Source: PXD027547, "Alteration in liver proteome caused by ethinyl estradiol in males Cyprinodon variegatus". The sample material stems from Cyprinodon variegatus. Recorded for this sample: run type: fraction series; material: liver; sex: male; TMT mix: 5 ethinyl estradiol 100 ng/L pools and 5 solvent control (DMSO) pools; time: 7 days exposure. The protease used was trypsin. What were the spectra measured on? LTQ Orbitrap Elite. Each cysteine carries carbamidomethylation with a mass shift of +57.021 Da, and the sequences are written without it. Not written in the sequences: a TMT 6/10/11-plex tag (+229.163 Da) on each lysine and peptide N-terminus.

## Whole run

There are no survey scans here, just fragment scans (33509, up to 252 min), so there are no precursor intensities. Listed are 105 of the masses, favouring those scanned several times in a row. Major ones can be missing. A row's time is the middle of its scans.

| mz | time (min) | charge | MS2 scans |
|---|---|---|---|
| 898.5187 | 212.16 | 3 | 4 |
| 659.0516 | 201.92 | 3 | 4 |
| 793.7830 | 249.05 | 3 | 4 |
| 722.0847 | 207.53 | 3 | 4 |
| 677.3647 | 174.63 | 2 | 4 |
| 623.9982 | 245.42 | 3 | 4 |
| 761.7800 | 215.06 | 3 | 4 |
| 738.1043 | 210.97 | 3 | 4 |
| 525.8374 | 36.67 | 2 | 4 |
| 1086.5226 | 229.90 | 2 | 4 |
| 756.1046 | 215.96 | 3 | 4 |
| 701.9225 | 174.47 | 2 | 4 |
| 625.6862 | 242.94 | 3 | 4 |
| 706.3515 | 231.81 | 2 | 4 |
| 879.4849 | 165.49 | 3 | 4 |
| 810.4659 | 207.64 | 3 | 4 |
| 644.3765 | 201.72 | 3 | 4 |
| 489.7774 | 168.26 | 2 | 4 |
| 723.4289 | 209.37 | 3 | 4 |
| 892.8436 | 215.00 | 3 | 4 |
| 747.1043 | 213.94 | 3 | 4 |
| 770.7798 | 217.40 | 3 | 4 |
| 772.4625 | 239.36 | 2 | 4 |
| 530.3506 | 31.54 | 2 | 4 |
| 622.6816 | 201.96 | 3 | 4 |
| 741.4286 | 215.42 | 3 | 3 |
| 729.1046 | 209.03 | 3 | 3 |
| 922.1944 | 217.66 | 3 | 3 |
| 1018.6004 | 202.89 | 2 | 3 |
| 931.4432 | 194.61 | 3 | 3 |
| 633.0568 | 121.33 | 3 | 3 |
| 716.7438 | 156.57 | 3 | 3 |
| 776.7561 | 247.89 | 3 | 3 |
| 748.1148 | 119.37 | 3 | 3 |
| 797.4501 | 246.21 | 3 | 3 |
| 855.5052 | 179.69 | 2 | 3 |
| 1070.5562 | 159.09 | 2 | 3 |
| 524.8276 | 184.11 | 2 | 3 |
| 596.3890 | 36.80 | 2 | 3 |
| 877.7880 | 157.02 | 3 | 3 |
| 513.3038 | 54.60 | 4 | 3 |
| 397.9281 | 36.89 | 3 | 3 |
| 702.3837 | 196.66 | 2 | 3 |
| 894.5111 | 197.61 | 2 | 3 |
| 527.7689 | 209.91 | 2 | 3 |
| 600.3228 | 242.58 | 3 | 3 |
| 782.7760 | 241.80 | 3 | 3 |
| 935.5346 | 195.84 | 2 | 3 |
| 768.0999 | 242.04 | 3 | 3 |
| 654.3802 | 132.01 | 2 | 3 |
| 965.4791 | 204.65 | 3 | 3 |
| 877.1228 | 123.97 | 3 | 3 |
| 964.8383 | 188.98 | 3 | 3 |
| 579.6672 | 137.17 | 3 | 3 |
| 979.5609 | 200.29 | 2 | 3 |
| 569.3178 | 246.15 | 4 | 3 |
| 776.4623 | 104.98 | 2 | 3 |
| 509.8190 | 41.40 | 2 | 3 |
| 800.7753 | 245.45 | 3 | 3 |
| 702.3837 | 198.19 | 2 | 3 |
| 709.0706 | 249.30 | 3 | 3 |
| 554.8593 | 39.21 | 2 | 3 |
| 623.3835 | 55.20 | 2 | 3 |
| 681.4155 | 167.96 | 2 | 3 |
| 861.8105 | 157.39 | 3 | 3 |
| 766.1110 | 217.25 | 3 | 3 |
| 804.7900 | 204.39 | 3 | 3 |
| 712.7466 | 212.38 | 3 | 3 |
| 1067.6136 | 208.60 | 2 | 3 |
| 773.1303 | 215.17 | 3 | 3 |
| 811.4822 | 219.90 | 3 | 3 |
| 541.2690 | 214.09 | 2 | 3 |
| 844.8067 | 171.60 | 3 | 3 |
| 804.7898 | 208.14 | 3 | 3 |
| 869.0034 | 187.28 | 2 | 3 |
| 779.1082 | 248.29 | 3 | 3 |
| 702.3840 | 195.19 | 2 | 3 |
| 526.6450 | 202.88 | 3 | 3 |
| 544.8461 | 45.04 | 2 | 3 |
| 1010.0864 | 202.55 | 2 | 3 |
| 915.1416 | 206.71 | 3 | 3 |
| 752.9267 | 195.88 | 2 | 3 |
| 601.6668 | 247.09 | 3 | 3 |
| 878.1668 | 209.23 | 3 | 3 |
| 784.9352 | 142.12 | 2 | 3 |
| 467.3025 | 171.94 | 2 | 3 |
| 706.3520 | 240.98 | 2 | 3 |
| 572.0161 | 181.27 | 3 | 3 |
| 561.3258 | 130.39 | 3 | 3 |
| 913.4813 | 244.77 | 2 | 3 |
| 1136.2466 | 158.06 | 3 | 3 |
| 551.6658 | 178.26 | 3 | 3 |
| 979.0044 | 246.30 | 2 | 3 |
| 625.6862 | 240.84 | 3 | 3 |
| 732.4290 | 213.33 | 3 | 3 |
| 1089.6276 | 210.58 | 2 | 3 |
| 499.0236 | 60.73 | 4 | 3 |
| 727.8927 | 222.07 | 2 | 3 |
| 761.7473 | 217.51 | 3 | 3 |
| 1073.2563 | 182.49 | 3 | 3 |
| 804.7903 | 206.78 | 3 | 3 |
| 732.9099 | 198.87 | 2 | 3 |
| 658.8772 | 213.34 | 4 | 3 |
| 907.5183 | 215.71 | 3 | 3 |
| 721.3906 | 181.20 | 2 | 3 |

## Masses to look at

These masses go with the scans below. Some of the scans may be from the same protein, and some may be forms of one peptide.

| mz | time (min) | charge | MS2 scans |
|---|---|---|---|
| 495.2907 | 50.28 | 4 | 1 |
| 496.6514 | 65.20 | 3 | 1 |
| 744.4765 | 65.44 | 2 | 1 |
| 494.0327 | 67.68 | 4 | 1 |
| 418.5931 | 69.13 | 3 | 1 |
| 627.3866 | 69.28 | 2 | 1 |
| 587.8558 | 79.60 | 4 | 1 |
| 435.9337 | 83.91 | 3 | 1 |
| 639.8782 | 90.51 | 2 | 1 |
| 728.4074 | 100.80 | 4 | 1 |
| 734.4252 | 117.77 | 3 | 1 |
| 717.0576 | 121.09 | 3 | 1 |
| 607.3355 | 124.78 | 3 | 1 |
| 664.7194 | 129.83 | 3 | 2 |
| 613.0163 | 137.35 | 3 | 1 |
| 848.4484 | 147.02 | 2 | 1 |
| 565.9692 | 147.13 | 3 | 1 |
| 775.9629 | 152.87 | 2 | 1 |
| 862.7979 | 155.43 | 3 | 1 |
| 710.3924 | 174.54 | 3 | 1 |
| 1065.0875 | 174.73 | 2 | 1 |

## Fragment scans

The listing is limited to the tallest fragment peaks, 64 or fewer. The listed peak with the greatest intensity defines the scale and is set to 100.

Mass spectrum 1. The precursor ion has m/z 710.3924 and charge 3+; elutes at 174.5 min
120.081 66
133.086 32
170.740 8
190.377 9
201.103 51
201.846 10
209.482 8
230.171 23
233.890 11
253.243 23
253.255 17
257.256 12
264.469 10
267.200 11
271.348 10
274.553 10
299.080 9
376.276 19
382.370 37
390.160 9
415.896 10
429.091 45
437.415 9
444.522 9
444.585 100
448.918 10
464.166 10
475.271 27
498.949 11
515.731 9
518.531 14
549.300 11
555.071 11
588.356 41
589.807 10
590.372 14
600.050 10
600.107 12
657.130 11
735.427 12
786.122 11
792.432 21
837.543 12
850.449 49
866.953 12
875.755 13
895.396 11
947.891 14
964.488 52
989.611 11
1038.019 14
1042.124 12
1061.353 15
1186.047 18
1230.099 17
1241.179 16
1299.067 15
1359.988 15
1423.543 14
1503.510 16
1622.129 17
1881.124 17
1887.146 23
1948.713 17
Likeliest peptide: SGTIFDNFLISDDVK 0.99
Fragment matches: imm F (120.081), whole tag (230.171), y1 (376.276), b3 (475.271), b4 (588.356), y3 (590.372), b5 (735.427), y5 (792.432), b6 (850.449), b7 (964.488)

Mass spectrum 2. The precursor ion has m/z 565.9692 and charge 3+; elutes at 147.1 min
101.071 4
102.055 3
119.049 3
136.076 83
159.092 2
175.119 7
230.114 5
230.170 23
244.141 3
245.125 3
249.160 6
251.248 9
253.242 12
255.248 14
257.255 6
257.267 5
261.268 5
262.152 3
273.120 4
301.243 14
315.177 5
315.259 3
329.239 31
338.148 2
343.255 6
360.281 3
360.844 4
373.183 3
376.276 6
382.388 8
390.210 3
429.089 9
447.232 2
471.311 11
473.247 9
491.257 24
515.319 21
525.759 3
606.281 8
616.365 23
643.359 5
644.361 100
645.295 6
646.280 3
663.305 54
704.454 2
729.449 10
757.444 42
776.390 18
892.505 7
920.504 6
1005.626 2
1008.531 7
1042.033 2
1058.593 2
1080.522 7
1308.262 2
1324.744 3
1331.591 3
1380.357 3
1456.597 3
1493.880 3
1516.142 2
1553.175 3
Likeliest peptide: VWELYIGDTQSR 0.99
Fragment matches: imm Q (101.071), imm E (102.055), imm Y (136.076), imm W (159.092), y1 (175.119), internal TQ (230.114), whole tag (230.170), y2-H2O (244.141), y2-NH3 (245.125), y2 (262.152), a1 (301.243), b1 (329.239), y3-NH3 (373.183), y3 (390.210), y4-H2O (473.247), y4 (491.257), b2 (515.319), y5 (606.281), a3 (616.365), b3 (644.361), y6-H2O (645.295), y6-NH3 (646.280), y6 (663.305), a4 (729.449), b4 (757.444), y7 (776.390), b5 (920.504)

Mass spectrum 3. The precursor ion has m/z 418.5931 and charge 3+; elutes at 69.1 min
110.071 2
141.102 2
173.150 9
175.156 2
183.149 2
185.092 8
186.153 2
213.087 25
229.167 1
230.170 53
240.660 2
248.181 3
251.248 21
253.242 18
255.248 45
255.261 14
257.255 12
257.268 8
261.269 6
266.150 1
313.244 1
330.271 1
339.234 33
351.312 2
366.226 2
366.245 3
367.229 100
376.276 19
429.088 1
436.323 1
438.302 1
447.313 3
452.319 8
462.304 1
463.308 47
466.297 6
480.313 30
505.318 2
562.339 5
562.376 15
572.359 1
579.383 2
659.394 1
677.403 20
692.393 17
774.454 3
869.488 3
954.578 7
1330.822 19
Likeliest peptide: HLPDVSK 0.99
Fragment matches: imm H (110.071), internal PD-CO (185.092), internal PD (213.087), whole tag (230.170), b2++ (240.660), a1 (339.234), b1 (367.229), y1 (376.276), a2 (452.319), b2-H2O (462.304), y2 (463.308), b2 (480.313), y3 (562.376), y4-H2O (659.394), y4 (677.403), b4 (692.393), y5 (774.454)

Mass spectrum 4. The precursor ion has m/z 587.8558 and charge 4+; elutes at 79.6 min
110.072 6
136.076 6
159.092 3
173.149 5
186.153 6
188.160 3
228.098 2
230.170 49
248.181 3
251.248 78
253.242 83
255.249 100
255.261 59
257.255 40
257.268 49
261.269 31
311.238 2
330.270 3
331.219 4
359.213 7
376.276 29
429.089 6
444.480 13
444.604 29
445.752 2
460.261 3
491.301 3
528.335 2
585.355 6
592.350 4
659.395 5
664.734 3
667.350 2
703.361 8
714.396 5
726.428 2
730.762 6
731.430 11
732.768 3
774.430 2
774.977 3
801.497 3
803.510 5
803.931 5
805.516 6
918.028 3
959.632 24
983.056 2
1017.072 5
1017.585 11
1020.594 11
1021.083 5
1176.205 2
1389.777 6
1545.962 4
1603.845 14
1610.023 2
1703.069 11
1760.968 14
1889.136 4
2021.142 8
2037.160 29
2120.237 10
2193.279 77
Likeliest peptide: ETWGVTKEPEKK 0.90
Fragment matches: imm W (159.092), whole tag (230.170), a1 (331.219), b1 (359.213), y1 (376.276), b2 (460.261), b4 (703.361), y4 (959.632), b8 (1389.777), y9 (1703.069), y10 (1889.136)

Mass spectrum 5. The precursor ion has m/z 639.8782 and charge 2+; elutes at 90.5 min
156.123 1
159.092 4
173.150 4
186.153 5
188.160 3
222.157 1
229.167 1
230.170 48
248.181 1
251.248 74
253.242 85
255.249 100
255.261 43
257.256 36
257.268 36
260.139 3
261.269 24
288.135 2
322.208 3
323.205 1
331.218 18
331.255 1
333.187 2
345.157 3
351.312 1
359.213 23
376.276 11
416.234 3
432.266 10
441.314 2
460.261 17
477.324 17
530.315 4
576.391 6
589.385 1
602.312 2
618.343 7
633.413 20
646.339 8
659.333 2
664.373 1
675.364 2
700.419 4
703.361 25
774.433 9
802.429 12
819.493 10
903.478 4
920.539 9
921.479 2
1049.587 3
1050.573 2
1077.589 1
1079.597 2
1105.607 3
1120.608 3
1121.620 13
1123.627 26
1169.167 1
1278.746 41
Relative to scan 4, this peptide measures about 1069.65 Da lighter. Shared peaks include scan 4's b1, b2, b4 and y1. Shifted by that mass: scan 4's y9 to 633.413 (y4 here), y10 to 819.493 (y5 here).
Likeliest peptide: ETWGVTK 0.99
Fragment matches: imm W (159.092), whole tag (230.170), a1 (331.218), internal TWG (345.157), b1 (359.213), y1 (376.276), a2 (432.266), b2 (460.261), y2 (477.324), y3 (576.391), a3 (618.343), y4 (633.413), b3 (646.339), a4 (675.364), b4 (703.361), a5 (774.433), b5 (802.429), y5 (819.493), b6 (903.478), y6 (920.539), prec (1278.746)

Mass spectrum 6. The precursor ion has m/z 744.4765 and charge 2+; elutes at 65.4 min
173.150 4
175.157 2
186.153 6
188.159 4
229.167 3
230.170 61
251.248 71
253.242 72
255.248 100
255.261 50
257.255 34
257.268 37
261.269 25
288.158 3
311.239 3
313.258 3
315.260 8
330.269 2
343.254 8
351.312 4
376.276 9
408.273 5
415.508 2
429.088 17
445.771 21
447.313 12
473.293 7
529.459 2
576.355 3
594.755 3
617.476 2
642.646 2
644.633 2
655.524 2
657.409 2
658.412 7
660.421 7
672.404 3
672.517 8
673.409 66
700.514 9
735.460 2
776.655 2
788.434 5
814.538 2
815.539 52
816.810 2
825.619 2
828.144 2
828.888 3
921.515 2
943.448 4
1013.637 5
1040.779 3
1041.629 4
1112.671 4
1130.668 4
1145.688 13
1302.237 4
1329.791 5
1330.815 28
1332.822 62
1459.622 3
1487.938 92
Likeliest peptide: IKDPEAK 0.98
Fragment matches: whole tag (230.170), a1 (315.260), b1 (343.254), y1 (376.276), y2 (447.313), y3 (576.355), a2 (672.517), y4 (673.409), b2 (700.514), y5 (788.434), b3 (815.539), a5 (1013.637), b5 (1041.629), b6 (1112.671), y6 (1145.688), prec (1487.938)

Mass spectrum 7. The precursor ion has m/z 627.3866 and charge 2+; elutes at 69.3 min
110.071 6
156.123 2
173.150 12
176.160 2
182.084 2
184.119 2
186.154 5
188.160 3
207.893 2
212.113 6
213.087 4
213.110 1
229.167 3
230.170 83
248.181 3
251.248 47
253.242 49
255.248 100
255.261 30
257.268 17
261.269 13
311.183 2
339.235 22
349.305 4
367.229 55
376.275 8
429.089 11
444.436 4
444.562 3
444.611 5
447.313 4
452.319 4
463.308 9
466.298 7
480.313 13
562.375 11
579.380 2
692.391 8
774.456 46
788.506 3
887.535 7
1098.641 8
The same neutral mass as scan 3, in a different charge state and at about the same time. Shared peaks include scan 3's b1, b2, b4, y1, y2, y3 and y5.
Likeliest peptide: HLPDVSK 0.95
Fragment matches: imm H (110.071), whole tag (230.170), a1 (339.235), b1 (367.229), y1 (376.275), a2 (452.319), y2 (463.308), b2 (480.313), y3 (562.375), b4 (692.391), y5 (774.456), y6 (887.535)

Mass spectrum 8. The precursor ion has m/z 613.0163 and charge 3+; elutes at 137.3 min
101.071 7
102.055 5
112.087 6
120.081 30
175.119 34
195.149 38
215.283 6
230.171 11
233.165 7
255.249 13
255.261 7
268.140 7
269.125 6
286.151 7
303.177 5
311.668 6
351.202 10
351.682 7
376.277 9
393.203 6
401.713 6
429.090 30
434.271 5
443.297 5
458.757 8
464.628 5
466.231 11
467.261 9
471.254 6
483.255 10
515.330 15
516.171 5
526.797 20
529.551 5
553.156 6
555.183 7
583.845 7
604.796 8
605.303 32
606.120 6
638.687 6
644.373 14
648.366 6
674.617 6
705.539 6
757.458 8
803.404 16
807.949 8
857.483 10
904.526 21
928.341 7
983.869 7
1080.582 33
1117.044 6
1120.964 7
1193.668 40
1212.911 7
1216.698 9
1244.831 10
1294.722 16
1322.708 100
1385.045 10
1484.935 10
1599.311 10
Likeliest peptide: VSMPLFDFRGVLAR 0.80
Fragment matches: imm R-NH3 (112.087), imm F (120.081), y1 (175.119), whole tag (230.171), y8-NH3++ (458.757), y8++ (467.261), y5 (515.330), b4 (644.373), b5 (757.458), b6 (904.526), y9 (1080.582), y10 (1193.668), a9 (1294.722), b9 (1322.708)

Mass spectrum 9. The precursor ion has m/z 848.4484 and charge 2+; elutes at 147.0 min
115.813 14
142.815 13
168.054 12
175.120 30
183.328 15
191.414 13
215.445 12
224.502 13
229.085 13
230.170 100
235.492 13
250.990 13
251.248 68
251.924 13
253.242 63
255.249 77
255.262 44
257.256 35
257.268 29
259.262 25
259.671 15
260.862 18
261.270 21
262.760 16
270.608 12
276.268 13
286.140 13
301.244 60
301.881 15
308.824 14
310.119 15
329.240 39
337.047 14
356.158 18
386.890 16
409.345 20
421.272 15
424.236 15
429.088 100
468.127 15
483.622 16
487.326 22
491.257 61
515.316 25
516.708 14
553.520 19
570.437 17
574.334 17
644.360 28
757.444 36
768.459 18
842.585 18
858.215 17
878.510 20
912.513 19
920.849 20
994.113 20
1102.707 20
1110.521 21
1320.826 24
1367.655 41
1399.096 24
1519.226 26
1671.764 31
The same neutral mass as scan 2, at another charge and at about the same time. Recurring here: that scan's b1, b2, b3, b4, y1 and y4.
Likeliest peptide: VWELYIGDTQSR 0.99
Fragment matches: y1 (175.120), whole tag (230.170), internal IGD (286.140), a1 (301.244), b1 (329.240), a2 (487.326), y4 (491.257), b2 (515.316), b3 (644.360), b4 (757.444), y11 (1367.655)

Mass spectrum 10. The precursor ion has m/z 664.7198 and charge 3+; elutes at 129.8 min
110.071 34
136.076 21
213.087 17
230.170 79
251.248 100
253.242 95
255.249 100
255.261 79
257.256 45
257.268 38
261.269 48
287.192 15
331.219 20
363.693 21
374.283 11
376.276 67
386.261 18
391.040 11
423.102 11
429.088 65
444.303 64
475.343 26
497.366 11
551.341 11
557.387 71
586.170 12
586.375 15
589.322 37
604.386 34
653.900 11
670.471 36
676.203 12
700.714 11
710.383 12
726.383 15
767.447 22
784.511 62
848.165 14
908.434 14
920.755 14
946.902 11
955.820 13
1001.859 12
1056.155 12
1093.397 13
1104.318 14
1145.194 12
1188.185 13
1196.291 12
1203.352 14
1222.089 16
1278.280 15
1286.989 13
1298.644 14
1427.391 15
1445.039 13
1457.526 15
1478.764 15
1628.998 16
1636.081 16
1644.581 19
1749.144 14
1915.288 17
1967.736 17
Likeliest peptide: TLILNPDQTYEVK 0.99
Fragment matches: imm Y (136.076), whole tag (230.170), b1 (331.219), y1 (376.276), b2 (444.303), y2 (475.343), b3 (557.387), y3-H2O (586.375), y3 (604.386), b4 (670.471), y4 (767.447), b5 (784.511)

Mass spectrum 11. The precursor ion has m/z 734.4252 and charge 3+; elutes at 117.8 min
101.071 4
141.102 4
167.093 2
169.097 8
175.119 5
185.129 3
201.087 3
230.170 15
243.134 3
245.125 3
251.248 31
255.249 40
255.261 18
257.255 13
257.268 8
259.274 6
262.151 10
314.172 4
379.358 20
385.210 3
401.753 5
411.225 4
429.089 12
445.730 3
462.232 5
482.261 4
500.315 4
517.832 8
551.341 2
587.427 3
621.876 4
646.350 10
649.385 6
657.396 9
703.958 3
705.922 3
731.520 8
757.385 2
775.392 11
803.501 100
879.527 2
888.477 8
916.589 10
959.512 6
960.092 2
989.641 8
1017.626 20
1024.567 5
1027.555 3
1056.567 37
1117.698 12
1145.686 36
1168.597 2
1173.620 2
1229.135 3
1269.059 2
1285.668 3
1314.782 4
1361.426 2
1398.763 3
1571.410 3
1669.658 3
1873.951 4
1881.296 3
Likeliest peptide: KTDITQPALEALAESR 0.99
Fragment matches: imm Q (101.071), internal PA-CO (141.102), internal PA (169.097), y1 (175.119), internal AL (185.129), internal EA (201.087), whole tag (230.170), internal LE (243.134), y2-NH3 (245.125), y2 (262.151), internal ALE (314.172), internal ALEA (385.210), internal PALE (411.225), y4 (462.232), internal PALEA (482.261), b5-H2O++ (500.315), b1 (587.427), b7++ (621.876), y6 (646.350), b8++ (657.396), y14++ (757.385), y7 (775.392), b3 (803.501), y8 (888.477), b4 (916.589), y9 (959.512), a5 (989.641), b5 (1017.626), y10 (1056.567), a6 (1117.698), b6 (1145.686), y12 (1285.668), y13 (1398.763)

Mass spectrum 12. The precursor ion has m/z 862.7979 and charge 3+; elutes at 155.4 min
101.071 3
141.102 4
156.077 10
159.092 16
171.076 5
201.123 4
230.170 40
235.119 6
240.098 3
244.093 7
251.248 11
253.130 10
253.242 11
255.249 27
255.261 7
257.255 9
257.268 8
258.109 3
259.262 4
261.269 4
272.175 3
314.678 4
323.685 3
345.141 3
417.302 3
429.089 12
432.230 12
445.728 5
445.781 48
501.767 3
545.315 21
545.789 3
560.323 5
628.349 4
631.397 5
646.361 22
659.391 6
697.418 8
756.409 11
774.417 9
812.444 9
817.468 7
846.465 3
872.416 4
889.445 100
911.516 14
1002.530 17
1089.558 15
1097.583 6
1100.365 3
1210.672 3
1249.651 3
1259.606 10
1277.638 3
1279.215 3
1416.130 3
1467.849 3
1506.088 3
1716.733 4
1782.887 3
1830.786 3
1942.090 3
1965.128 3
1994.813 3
Likeliest peptide: SDLTQDISTSVLWVDSKPH 0.99
Fragment matches: imm Q (101.071), y1 (156.077), imm W (159.092), internal IS (201.123), whole tag (230.170), y2-H2O (235.119), internal QD (244.093), y2 (253.130), internal TQD (345.141), b2 (432.230), b3 (545.315), internal DSK (560.323), b4-H2O (628.349), b4 (646.361), internal VDSK (659.391), y4 (697.418), b5-H2O (756.409), b5 (774.417), y5 (812.444), b6-NH3 (872.416), b6 (889.445), y6 (911.516), b7 (1002.530), b8 (1089.558), y7 (1097.583), y8 (1210.672), a10 (1249.651), b10 (1277.638)

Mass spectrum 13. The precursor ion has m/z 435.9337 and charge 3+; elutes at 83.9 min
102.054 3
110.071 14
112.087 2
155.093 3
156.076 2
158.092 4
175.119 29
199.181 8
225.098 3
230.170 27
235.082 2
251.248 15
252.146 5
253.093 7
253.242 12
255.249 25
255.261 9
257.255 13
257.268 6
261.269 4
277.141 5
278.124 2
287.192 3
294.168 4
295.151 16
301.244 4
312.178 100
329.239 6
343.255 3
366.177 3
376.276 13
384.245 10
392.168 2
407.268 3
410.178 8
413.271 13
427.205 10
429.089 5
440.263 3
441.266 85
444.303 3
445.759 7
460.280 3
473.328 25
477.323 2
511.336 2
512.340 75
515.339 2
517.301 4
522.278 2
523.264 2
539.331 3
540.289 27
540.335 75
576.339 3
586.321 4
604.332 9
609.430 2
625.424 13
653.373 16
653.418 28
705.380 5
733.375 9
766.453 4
Likeliest peptide: PGGVLIIDHR 0.99
Fragment matches: imm H (110.071), imm R-NH3 (112.087), y1-NH3 (158.092), y1 (175.119), internal DH-CO (225.098), whole tag (230.170), internal DH (253.093), y2-H2O (294.168), y2-NH3 (295.151), y2 (312.178), internal IDH (366.177), b2 (384.245), y3-NH3 (410.178), a3 (413.271), y3 (427.205), b3 (441.266), a4 (512.340), y4-H2O (522.278), y4-NH3 (523.264), y4 (540.289), b4 (540.335), a5 (625.424), y5 (653.373), b5 (653.418), y6 (766.453)

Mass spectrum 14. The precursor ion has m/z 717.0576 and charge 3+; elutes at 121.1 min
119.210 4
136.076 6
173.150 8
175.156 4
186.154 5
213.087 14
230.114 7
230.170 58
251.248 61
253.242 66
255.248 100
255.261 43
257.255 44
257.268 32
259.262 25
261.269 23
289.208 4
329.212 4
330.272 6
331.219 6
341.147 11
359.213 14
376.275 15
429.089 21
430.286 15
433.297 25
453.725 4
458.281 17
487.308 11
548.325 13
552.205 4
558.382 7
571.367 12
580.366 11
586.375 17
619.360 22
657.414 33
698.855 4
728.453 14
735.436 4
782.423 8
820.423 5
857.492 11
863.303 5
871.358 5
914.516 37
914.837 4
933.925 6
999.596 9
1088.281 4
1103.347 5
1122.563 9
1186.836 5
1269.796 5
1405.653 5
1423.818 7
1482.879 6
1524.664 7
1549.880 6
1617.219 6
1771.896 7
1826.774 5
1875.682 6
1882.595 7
Likeliest peptide: SLGVAAEGLPDQYADGK 0.99
Fragment matches: imm Y (136.076), whole tag (230.170), a1 (289.208), internal PDQ (341.147), y1 (376.275), b2 (430.286), y2 (433.297), b3 (487.308), y3 (548.325), a4 (558.382), b4 (586.375), y4 (619.360), b5 (657.414), b6 (728.453), y5 (782.423), b7 (857.492), b8 (914.516), y8 (1122.563)

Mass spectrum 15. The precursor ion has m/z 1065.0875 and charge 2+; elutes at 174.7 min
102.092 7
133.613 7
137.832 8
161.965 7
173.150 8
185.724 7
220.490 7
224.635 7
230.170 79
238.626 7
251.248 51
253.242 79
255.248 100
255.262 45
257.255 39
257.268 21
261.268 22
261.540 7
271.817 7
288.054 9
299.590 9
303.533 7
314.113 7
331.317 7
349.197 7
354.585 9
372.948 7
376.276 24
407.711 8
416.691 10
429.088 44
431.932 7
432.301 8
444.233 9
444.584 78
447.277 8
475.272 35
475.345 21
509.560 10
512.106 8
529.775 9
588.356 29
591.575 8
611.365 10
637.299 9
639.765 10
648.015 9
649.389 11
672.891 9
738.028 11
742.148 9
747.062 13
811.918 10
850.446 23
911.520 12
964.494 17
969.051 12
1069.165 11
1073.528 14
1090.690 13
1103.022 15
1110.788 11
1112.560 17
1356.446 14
The same neutral mass as scan 1, at another charge and at about the same time. The peaks in common include that scan's b3, b4, b6, b7 and y1.
Likeliest peptide: SGTIFDNFLISDDVK 0.90
Fragment matches: whole tag (230.170), y1 (376.276), a3 (447.277), b3 (475.272), y2 (475.345), b4 (588.356), b6 (850.446), b7 (964.494)

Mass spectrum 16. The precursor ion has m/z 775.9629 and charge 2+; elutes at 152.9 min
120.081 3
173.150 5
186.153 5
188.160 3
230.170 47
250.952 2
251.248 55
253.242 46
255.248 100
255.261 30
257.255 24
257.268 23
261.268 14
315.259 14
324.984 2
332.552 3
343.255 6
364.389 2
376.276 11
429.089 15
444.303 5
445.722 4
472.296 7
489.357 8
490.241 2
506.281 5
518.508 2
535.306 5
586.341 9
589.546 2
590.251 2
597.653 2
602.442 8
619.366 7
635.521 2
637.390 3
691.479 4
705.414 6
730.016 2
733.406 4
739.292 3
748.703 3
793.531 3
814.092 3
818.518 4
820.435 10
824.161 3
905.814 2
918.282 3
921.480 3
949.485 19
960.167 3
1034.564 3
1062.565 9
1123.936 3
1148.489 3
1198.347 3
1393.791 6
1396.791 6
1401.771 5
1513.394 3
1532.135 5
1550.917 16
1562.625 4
Likeliest peptide: LENFSELLK 0.99
Fragment matches: imm F (120.081), whole tag (230.170), a1 (315.259), b1 (343.255), y1 (376.276), a2 (444.303), b2 (472.296), y2 (489.357), b3 (586.341), y3 (602.442), a4 (705.414), b4 (733.406), y5 (818.518), b5 (820.435), a6 (921.480), b6 (949.485), a7 (1034.564), b7 (1062.565), prec (1550.917)

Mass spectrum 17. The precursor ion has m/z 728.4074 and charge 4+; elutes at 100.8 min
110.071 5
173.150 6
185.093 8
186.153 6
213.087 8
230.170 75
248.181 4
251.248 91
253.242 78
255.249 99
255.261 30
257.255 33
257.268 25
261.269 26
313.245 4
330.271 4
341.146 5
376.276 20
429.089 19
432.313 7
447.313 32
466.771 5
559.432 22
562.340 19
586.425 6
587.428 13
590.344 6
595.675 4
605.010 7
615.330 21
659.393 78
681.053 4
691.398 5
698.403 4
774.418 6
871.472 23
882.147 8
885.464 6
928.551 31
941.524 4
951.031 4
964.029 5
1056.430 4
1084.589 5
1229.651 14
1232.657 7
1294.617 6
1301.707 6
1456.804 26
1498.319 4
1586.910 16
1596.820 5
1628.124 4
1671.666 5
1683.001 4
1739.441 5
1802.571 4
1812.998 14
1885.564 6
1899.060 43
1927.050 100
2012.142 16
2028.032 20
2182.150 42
Likeliest peptide: KPEDWDKPENIPDPDAK 0.99
Fragment matches: whole tag (230.170), internal PEN (341.146), y1 (376.276), y2 (447.313), a1 (559.432), y3 (562.340), b1 (587.428), b9+++ (605.010), b6++ (615.330), y4 (659.393), internal KPEN (698.403), y5 (774.418), y6 (871.472), b4 (928.551), b10++ (964.029), b6 (1229.651), b15++ (1232.657), b7 (1586.910), b9 (1812.998), a10 (1899.060), b10 (1927.050)

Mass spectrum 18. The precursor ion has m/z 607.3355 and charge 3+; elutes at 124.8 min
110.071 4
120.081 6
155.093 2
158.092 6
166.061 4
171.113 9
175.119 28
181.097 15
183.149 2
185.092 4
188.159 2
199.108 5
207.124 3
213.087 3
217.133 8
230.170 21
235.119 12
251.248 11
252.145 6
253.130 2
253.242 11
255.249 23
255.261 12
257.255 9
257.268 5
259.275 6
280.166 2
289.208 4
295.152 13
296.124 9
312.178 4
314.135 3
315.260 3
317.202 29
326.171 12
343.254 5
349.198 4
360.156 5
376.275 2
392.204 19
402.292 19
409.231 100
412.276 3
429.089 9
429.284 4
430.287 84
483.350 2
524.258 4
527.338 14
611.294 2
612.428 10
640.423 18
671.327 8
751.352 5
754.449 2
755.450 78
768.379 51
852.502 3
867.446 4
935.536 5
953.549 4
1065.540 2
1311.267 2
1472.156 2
Likeliest peptide: SLPIDPTVPFDPHR 0.99
Fragment matches: imm H (110.071), imm F (120.081), y1-NH3 (158.092), internal PT-CO (171.113), y1 (175.119), internal PT-H2O (181.097), internal DP-CO (185.092), internal PT (199.108), internal PH-CO (207.124), internal DP (213.087), whole tag (230.170), internal PH (235.119), a1 (289.208), y2-NH3 (295.152), internal DPT-H2O (296.124), y2 (312.178), internal DPT (314.135), b1 (317.202), internal PID (326.171), internal PFD (360.156), y3-NH3 (392.204), a2 (402.292), y3 (409.231), b2-H2O (412.276), b2 (430.287), y4 (524.258), b3 (527.338), a4 (612.428), b4 (640.423), y5 (671.327), y6-NH3 (751.352), b5 (755.450), y6 (768.379), b6 (852.502), y7 (867.446), b7-H2O (935.536), b7 (953.549), y9 (1065.540)

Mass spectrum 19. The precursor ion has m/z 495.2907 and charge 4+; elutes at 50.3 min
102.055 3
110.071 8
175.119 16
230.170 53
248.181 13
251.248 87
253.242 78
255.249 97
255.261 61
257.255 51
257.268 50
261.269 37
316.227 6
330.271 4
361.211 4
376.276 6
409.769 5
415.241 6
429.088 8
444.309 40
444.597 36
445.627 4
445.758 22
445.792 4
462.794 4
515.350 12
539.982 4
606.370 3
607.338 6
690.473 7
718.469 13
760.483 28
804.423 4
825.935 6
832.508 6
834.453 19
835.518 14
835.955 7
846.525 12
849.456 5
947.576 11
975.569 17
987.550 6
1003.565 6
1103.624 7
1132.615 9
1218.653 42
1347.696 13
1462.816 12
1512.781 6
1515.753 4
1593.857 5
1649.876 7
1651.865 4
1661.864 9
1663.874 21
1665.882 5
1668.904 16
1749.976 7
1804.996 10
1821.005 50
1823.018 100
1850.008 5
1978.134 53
Likeliest peptide: MKQEQDEVKR 0.99
Fragment matches: imm E (102.055), y1 (175.119), whole tag (230.170), y3++ (316.227), b1 (361.211), y2-NH3 (515.350), y9+++ (539.982), a2 (690.473), b2 (718.469), y4 (760.483), b3 (846.525), a4 (947.576), b4 (975.569), y6 (1003.565), b5 (1103.624), y7 (1132.615), b6 (1218.653), b7 (1347.696), prec (1978.134)

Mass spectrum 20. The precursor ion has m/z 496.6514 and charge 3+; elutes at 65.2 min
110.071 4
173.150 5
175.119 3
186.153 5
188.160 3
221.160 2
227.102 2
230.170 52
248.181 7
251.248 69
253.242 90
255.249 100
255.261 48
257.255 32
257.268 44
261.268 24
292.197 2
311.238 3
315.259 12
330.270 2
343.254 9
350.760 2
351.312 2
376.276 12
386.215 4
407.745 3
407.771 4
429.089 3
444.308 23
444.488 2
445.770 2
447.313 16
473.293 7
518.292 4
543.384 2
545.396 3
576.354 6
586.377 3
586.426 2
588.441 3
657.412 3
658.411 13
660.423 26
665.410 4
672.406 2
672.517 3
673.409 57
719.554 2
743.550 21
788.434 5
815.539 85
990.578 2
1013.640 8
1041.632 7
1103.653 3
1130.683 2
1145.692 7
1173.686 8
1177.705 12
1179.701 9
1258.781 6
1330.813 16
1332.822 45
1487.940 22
The same neutral mass as scan 6, in a different charge state and at about the same time. Recurring here: scan 6's b3, b5, y1, y2, y3, y4, y5 and y6.
Likeliest peptide: IKDPEAK 0.98
Fragment matches: whole tag (230.170), a1 (315.259), b1 (343.254), b2++ (350.760), y1 (376.276), y2 (447.313), y3 (576.354), a2 (672.517), y4 (673.409), y5 (788.434), b3 (815.539), a5 (1013.640), b5 (1041.632), y6 (1145.692), prec (1487.940)

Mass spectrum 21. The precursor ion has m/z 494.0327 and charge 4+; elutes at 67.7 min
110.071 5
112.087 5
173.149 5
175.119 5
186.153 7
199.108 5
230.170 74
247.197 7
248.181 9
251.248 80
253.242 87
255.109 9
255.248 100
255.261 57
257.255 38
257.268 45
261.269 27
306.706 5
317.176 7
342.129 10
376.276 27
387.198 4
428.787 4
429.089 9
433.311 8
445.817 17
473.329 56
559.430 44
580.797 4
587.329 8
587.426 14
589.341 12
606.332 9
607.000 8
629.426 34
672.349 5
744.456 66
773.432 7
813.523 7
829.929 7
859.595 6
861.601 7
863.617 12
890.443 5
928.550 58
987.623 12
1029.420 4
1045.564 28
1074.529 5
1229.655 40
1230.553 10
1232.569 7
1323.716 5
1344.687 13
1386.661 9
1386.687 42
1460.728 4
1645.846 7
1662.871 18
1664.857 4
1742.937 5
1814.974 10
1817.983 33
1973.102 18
Likeliest peptide: KPEDWDDRPK 0.99
Fragment matches: imm R-NH3 (112.087), whole tag (230.170), y3-NH3++ (306.706), internal PED (342.129), y1 (376.276), y2 (473.329), a1 (559.430), y7++ (580.797), b1 (587.426), b6-H2O++ (606.332), y3 (629.426), y4 (744.456), b3 (813.523), b4 (928.550), y6 (1045.564), b6 (1229.655), b7 (1344.687), y9 (1386.687), prec (1973.102)

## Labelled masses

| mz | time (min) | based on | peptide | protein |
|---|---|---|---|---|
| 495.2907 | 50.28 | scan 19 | MKQEQDEVKR | Calreticulin (A0A3Q2G0E5) |
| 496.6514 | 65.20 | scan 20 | IKDPEAK | Calreticulin (A0A3Q2G0E5) |
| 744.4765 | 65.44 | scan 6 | IKDPEAK | Calreticulin (A0A3Q2G0E5) |
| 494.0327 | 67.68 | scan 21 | KPEDWDDRPK | Calreticulin (A0A3Q2G0E5) |
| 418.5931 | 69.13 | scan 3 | HLPDVSK | Glycine N-methyltransferase (A0A3Q2CRK8) |
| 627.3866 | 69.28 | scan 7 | HLPDVSK | Glycine N-methyltransferase (A0A3Q2CRK8) |
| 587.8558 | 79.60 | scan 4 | ETWGVTKEPEKK | Calreticulin (A0A3Q2G0E5) |
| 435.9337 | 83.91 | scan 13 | PGGVLIIDHR | Glycine N-methyltransferase (A0A3Q2CRK8) |
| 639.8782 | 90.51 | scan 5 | ETWGVTK | Calreticulin (A0A3Q2G0E5) |
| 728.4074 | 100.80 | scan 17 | KPEDWDKPENIPDPDAK | Calreticulin (A0A3Q2G0E5) |
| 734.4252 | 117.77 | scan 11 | KTDITQPALEALAESR | NADPH:adrenodoxin oxidoreductase, mitochondrial (A0A3Q2E0K1) |
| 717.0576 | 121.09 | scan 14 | SLGVAAEGLPDQYADGK | Glycine N-methyltransferase (A0A3Q2CRK8) |
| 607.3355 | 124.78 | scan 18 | SLPIDPTVPFDPHR | NADPH:adrenodoxin oxidoreductase, mitochondrial (A0A3Q2E0K1) |
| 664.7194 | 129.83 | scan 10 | TLILNPDQTYEVK | Calreticulin (A0A3Q2G0E5) |
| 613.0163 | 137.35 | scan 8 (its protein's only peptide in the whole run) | VSMPLFDFRGVLAR (uncertain) | Phosphatidylinositol-4-phosphate 3-kinase, catalytic subunit type 2 alpha (A0A3Q2GKF7), if the peptide is right (rests on one peptide) |
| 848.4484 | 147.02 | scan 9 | VWELYIGDTQSR | Glycine N-methyltransferase (A0A3Q2CRK8) |
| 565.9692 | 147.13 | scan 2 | VWELYIGDTQSR | Glycine N-methyltransferase (A0A3Q2CRK8) |
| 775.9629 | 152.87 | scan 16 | LENFSELLK | Glycine N-methyltransferase (A0A3Q2CRK8) |
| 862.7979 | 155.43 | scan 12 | SDLTQDISTSVLWVDSKPH | Glycine N-methyltransferase (A0A3Q2CRK8) |
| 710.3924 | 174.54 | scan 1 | SGTIFDNFLISDDVK | Calreticulin (A0A3Q2G0E5) |
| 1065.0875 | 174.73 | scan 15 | SGTIFDNFLISDDVK | Calreticulin (A0A3Q2G0E5) |

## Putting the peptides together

- Scans 1, 4, 5, 6, 10, 15, 17, 19, 20 and 21: 8 peptides of Calreticulin (A0A3Q2G0E5). These scans cover residues 172-184, 207-223, 231-247, 322-336 and 344-365 of its 421 residues.
- Scans 2, 3, 7, 9, 12, 13, 14 and 16: 6 peptides of Glycine N-methyltransferase (A0A3Q2CRK8). These scans cover residues 11-27, 31-42, 169-178, 199-217, 234-240 and 250-258 of its 295 residues.
- Scans 11 and 18: 2 peptides of NADPH:adrenodoxin oxidoreductase, mitochondrial (A0A3Q2E0K1). These scans cover residues 209-224 and 369-382 of its 497 residues.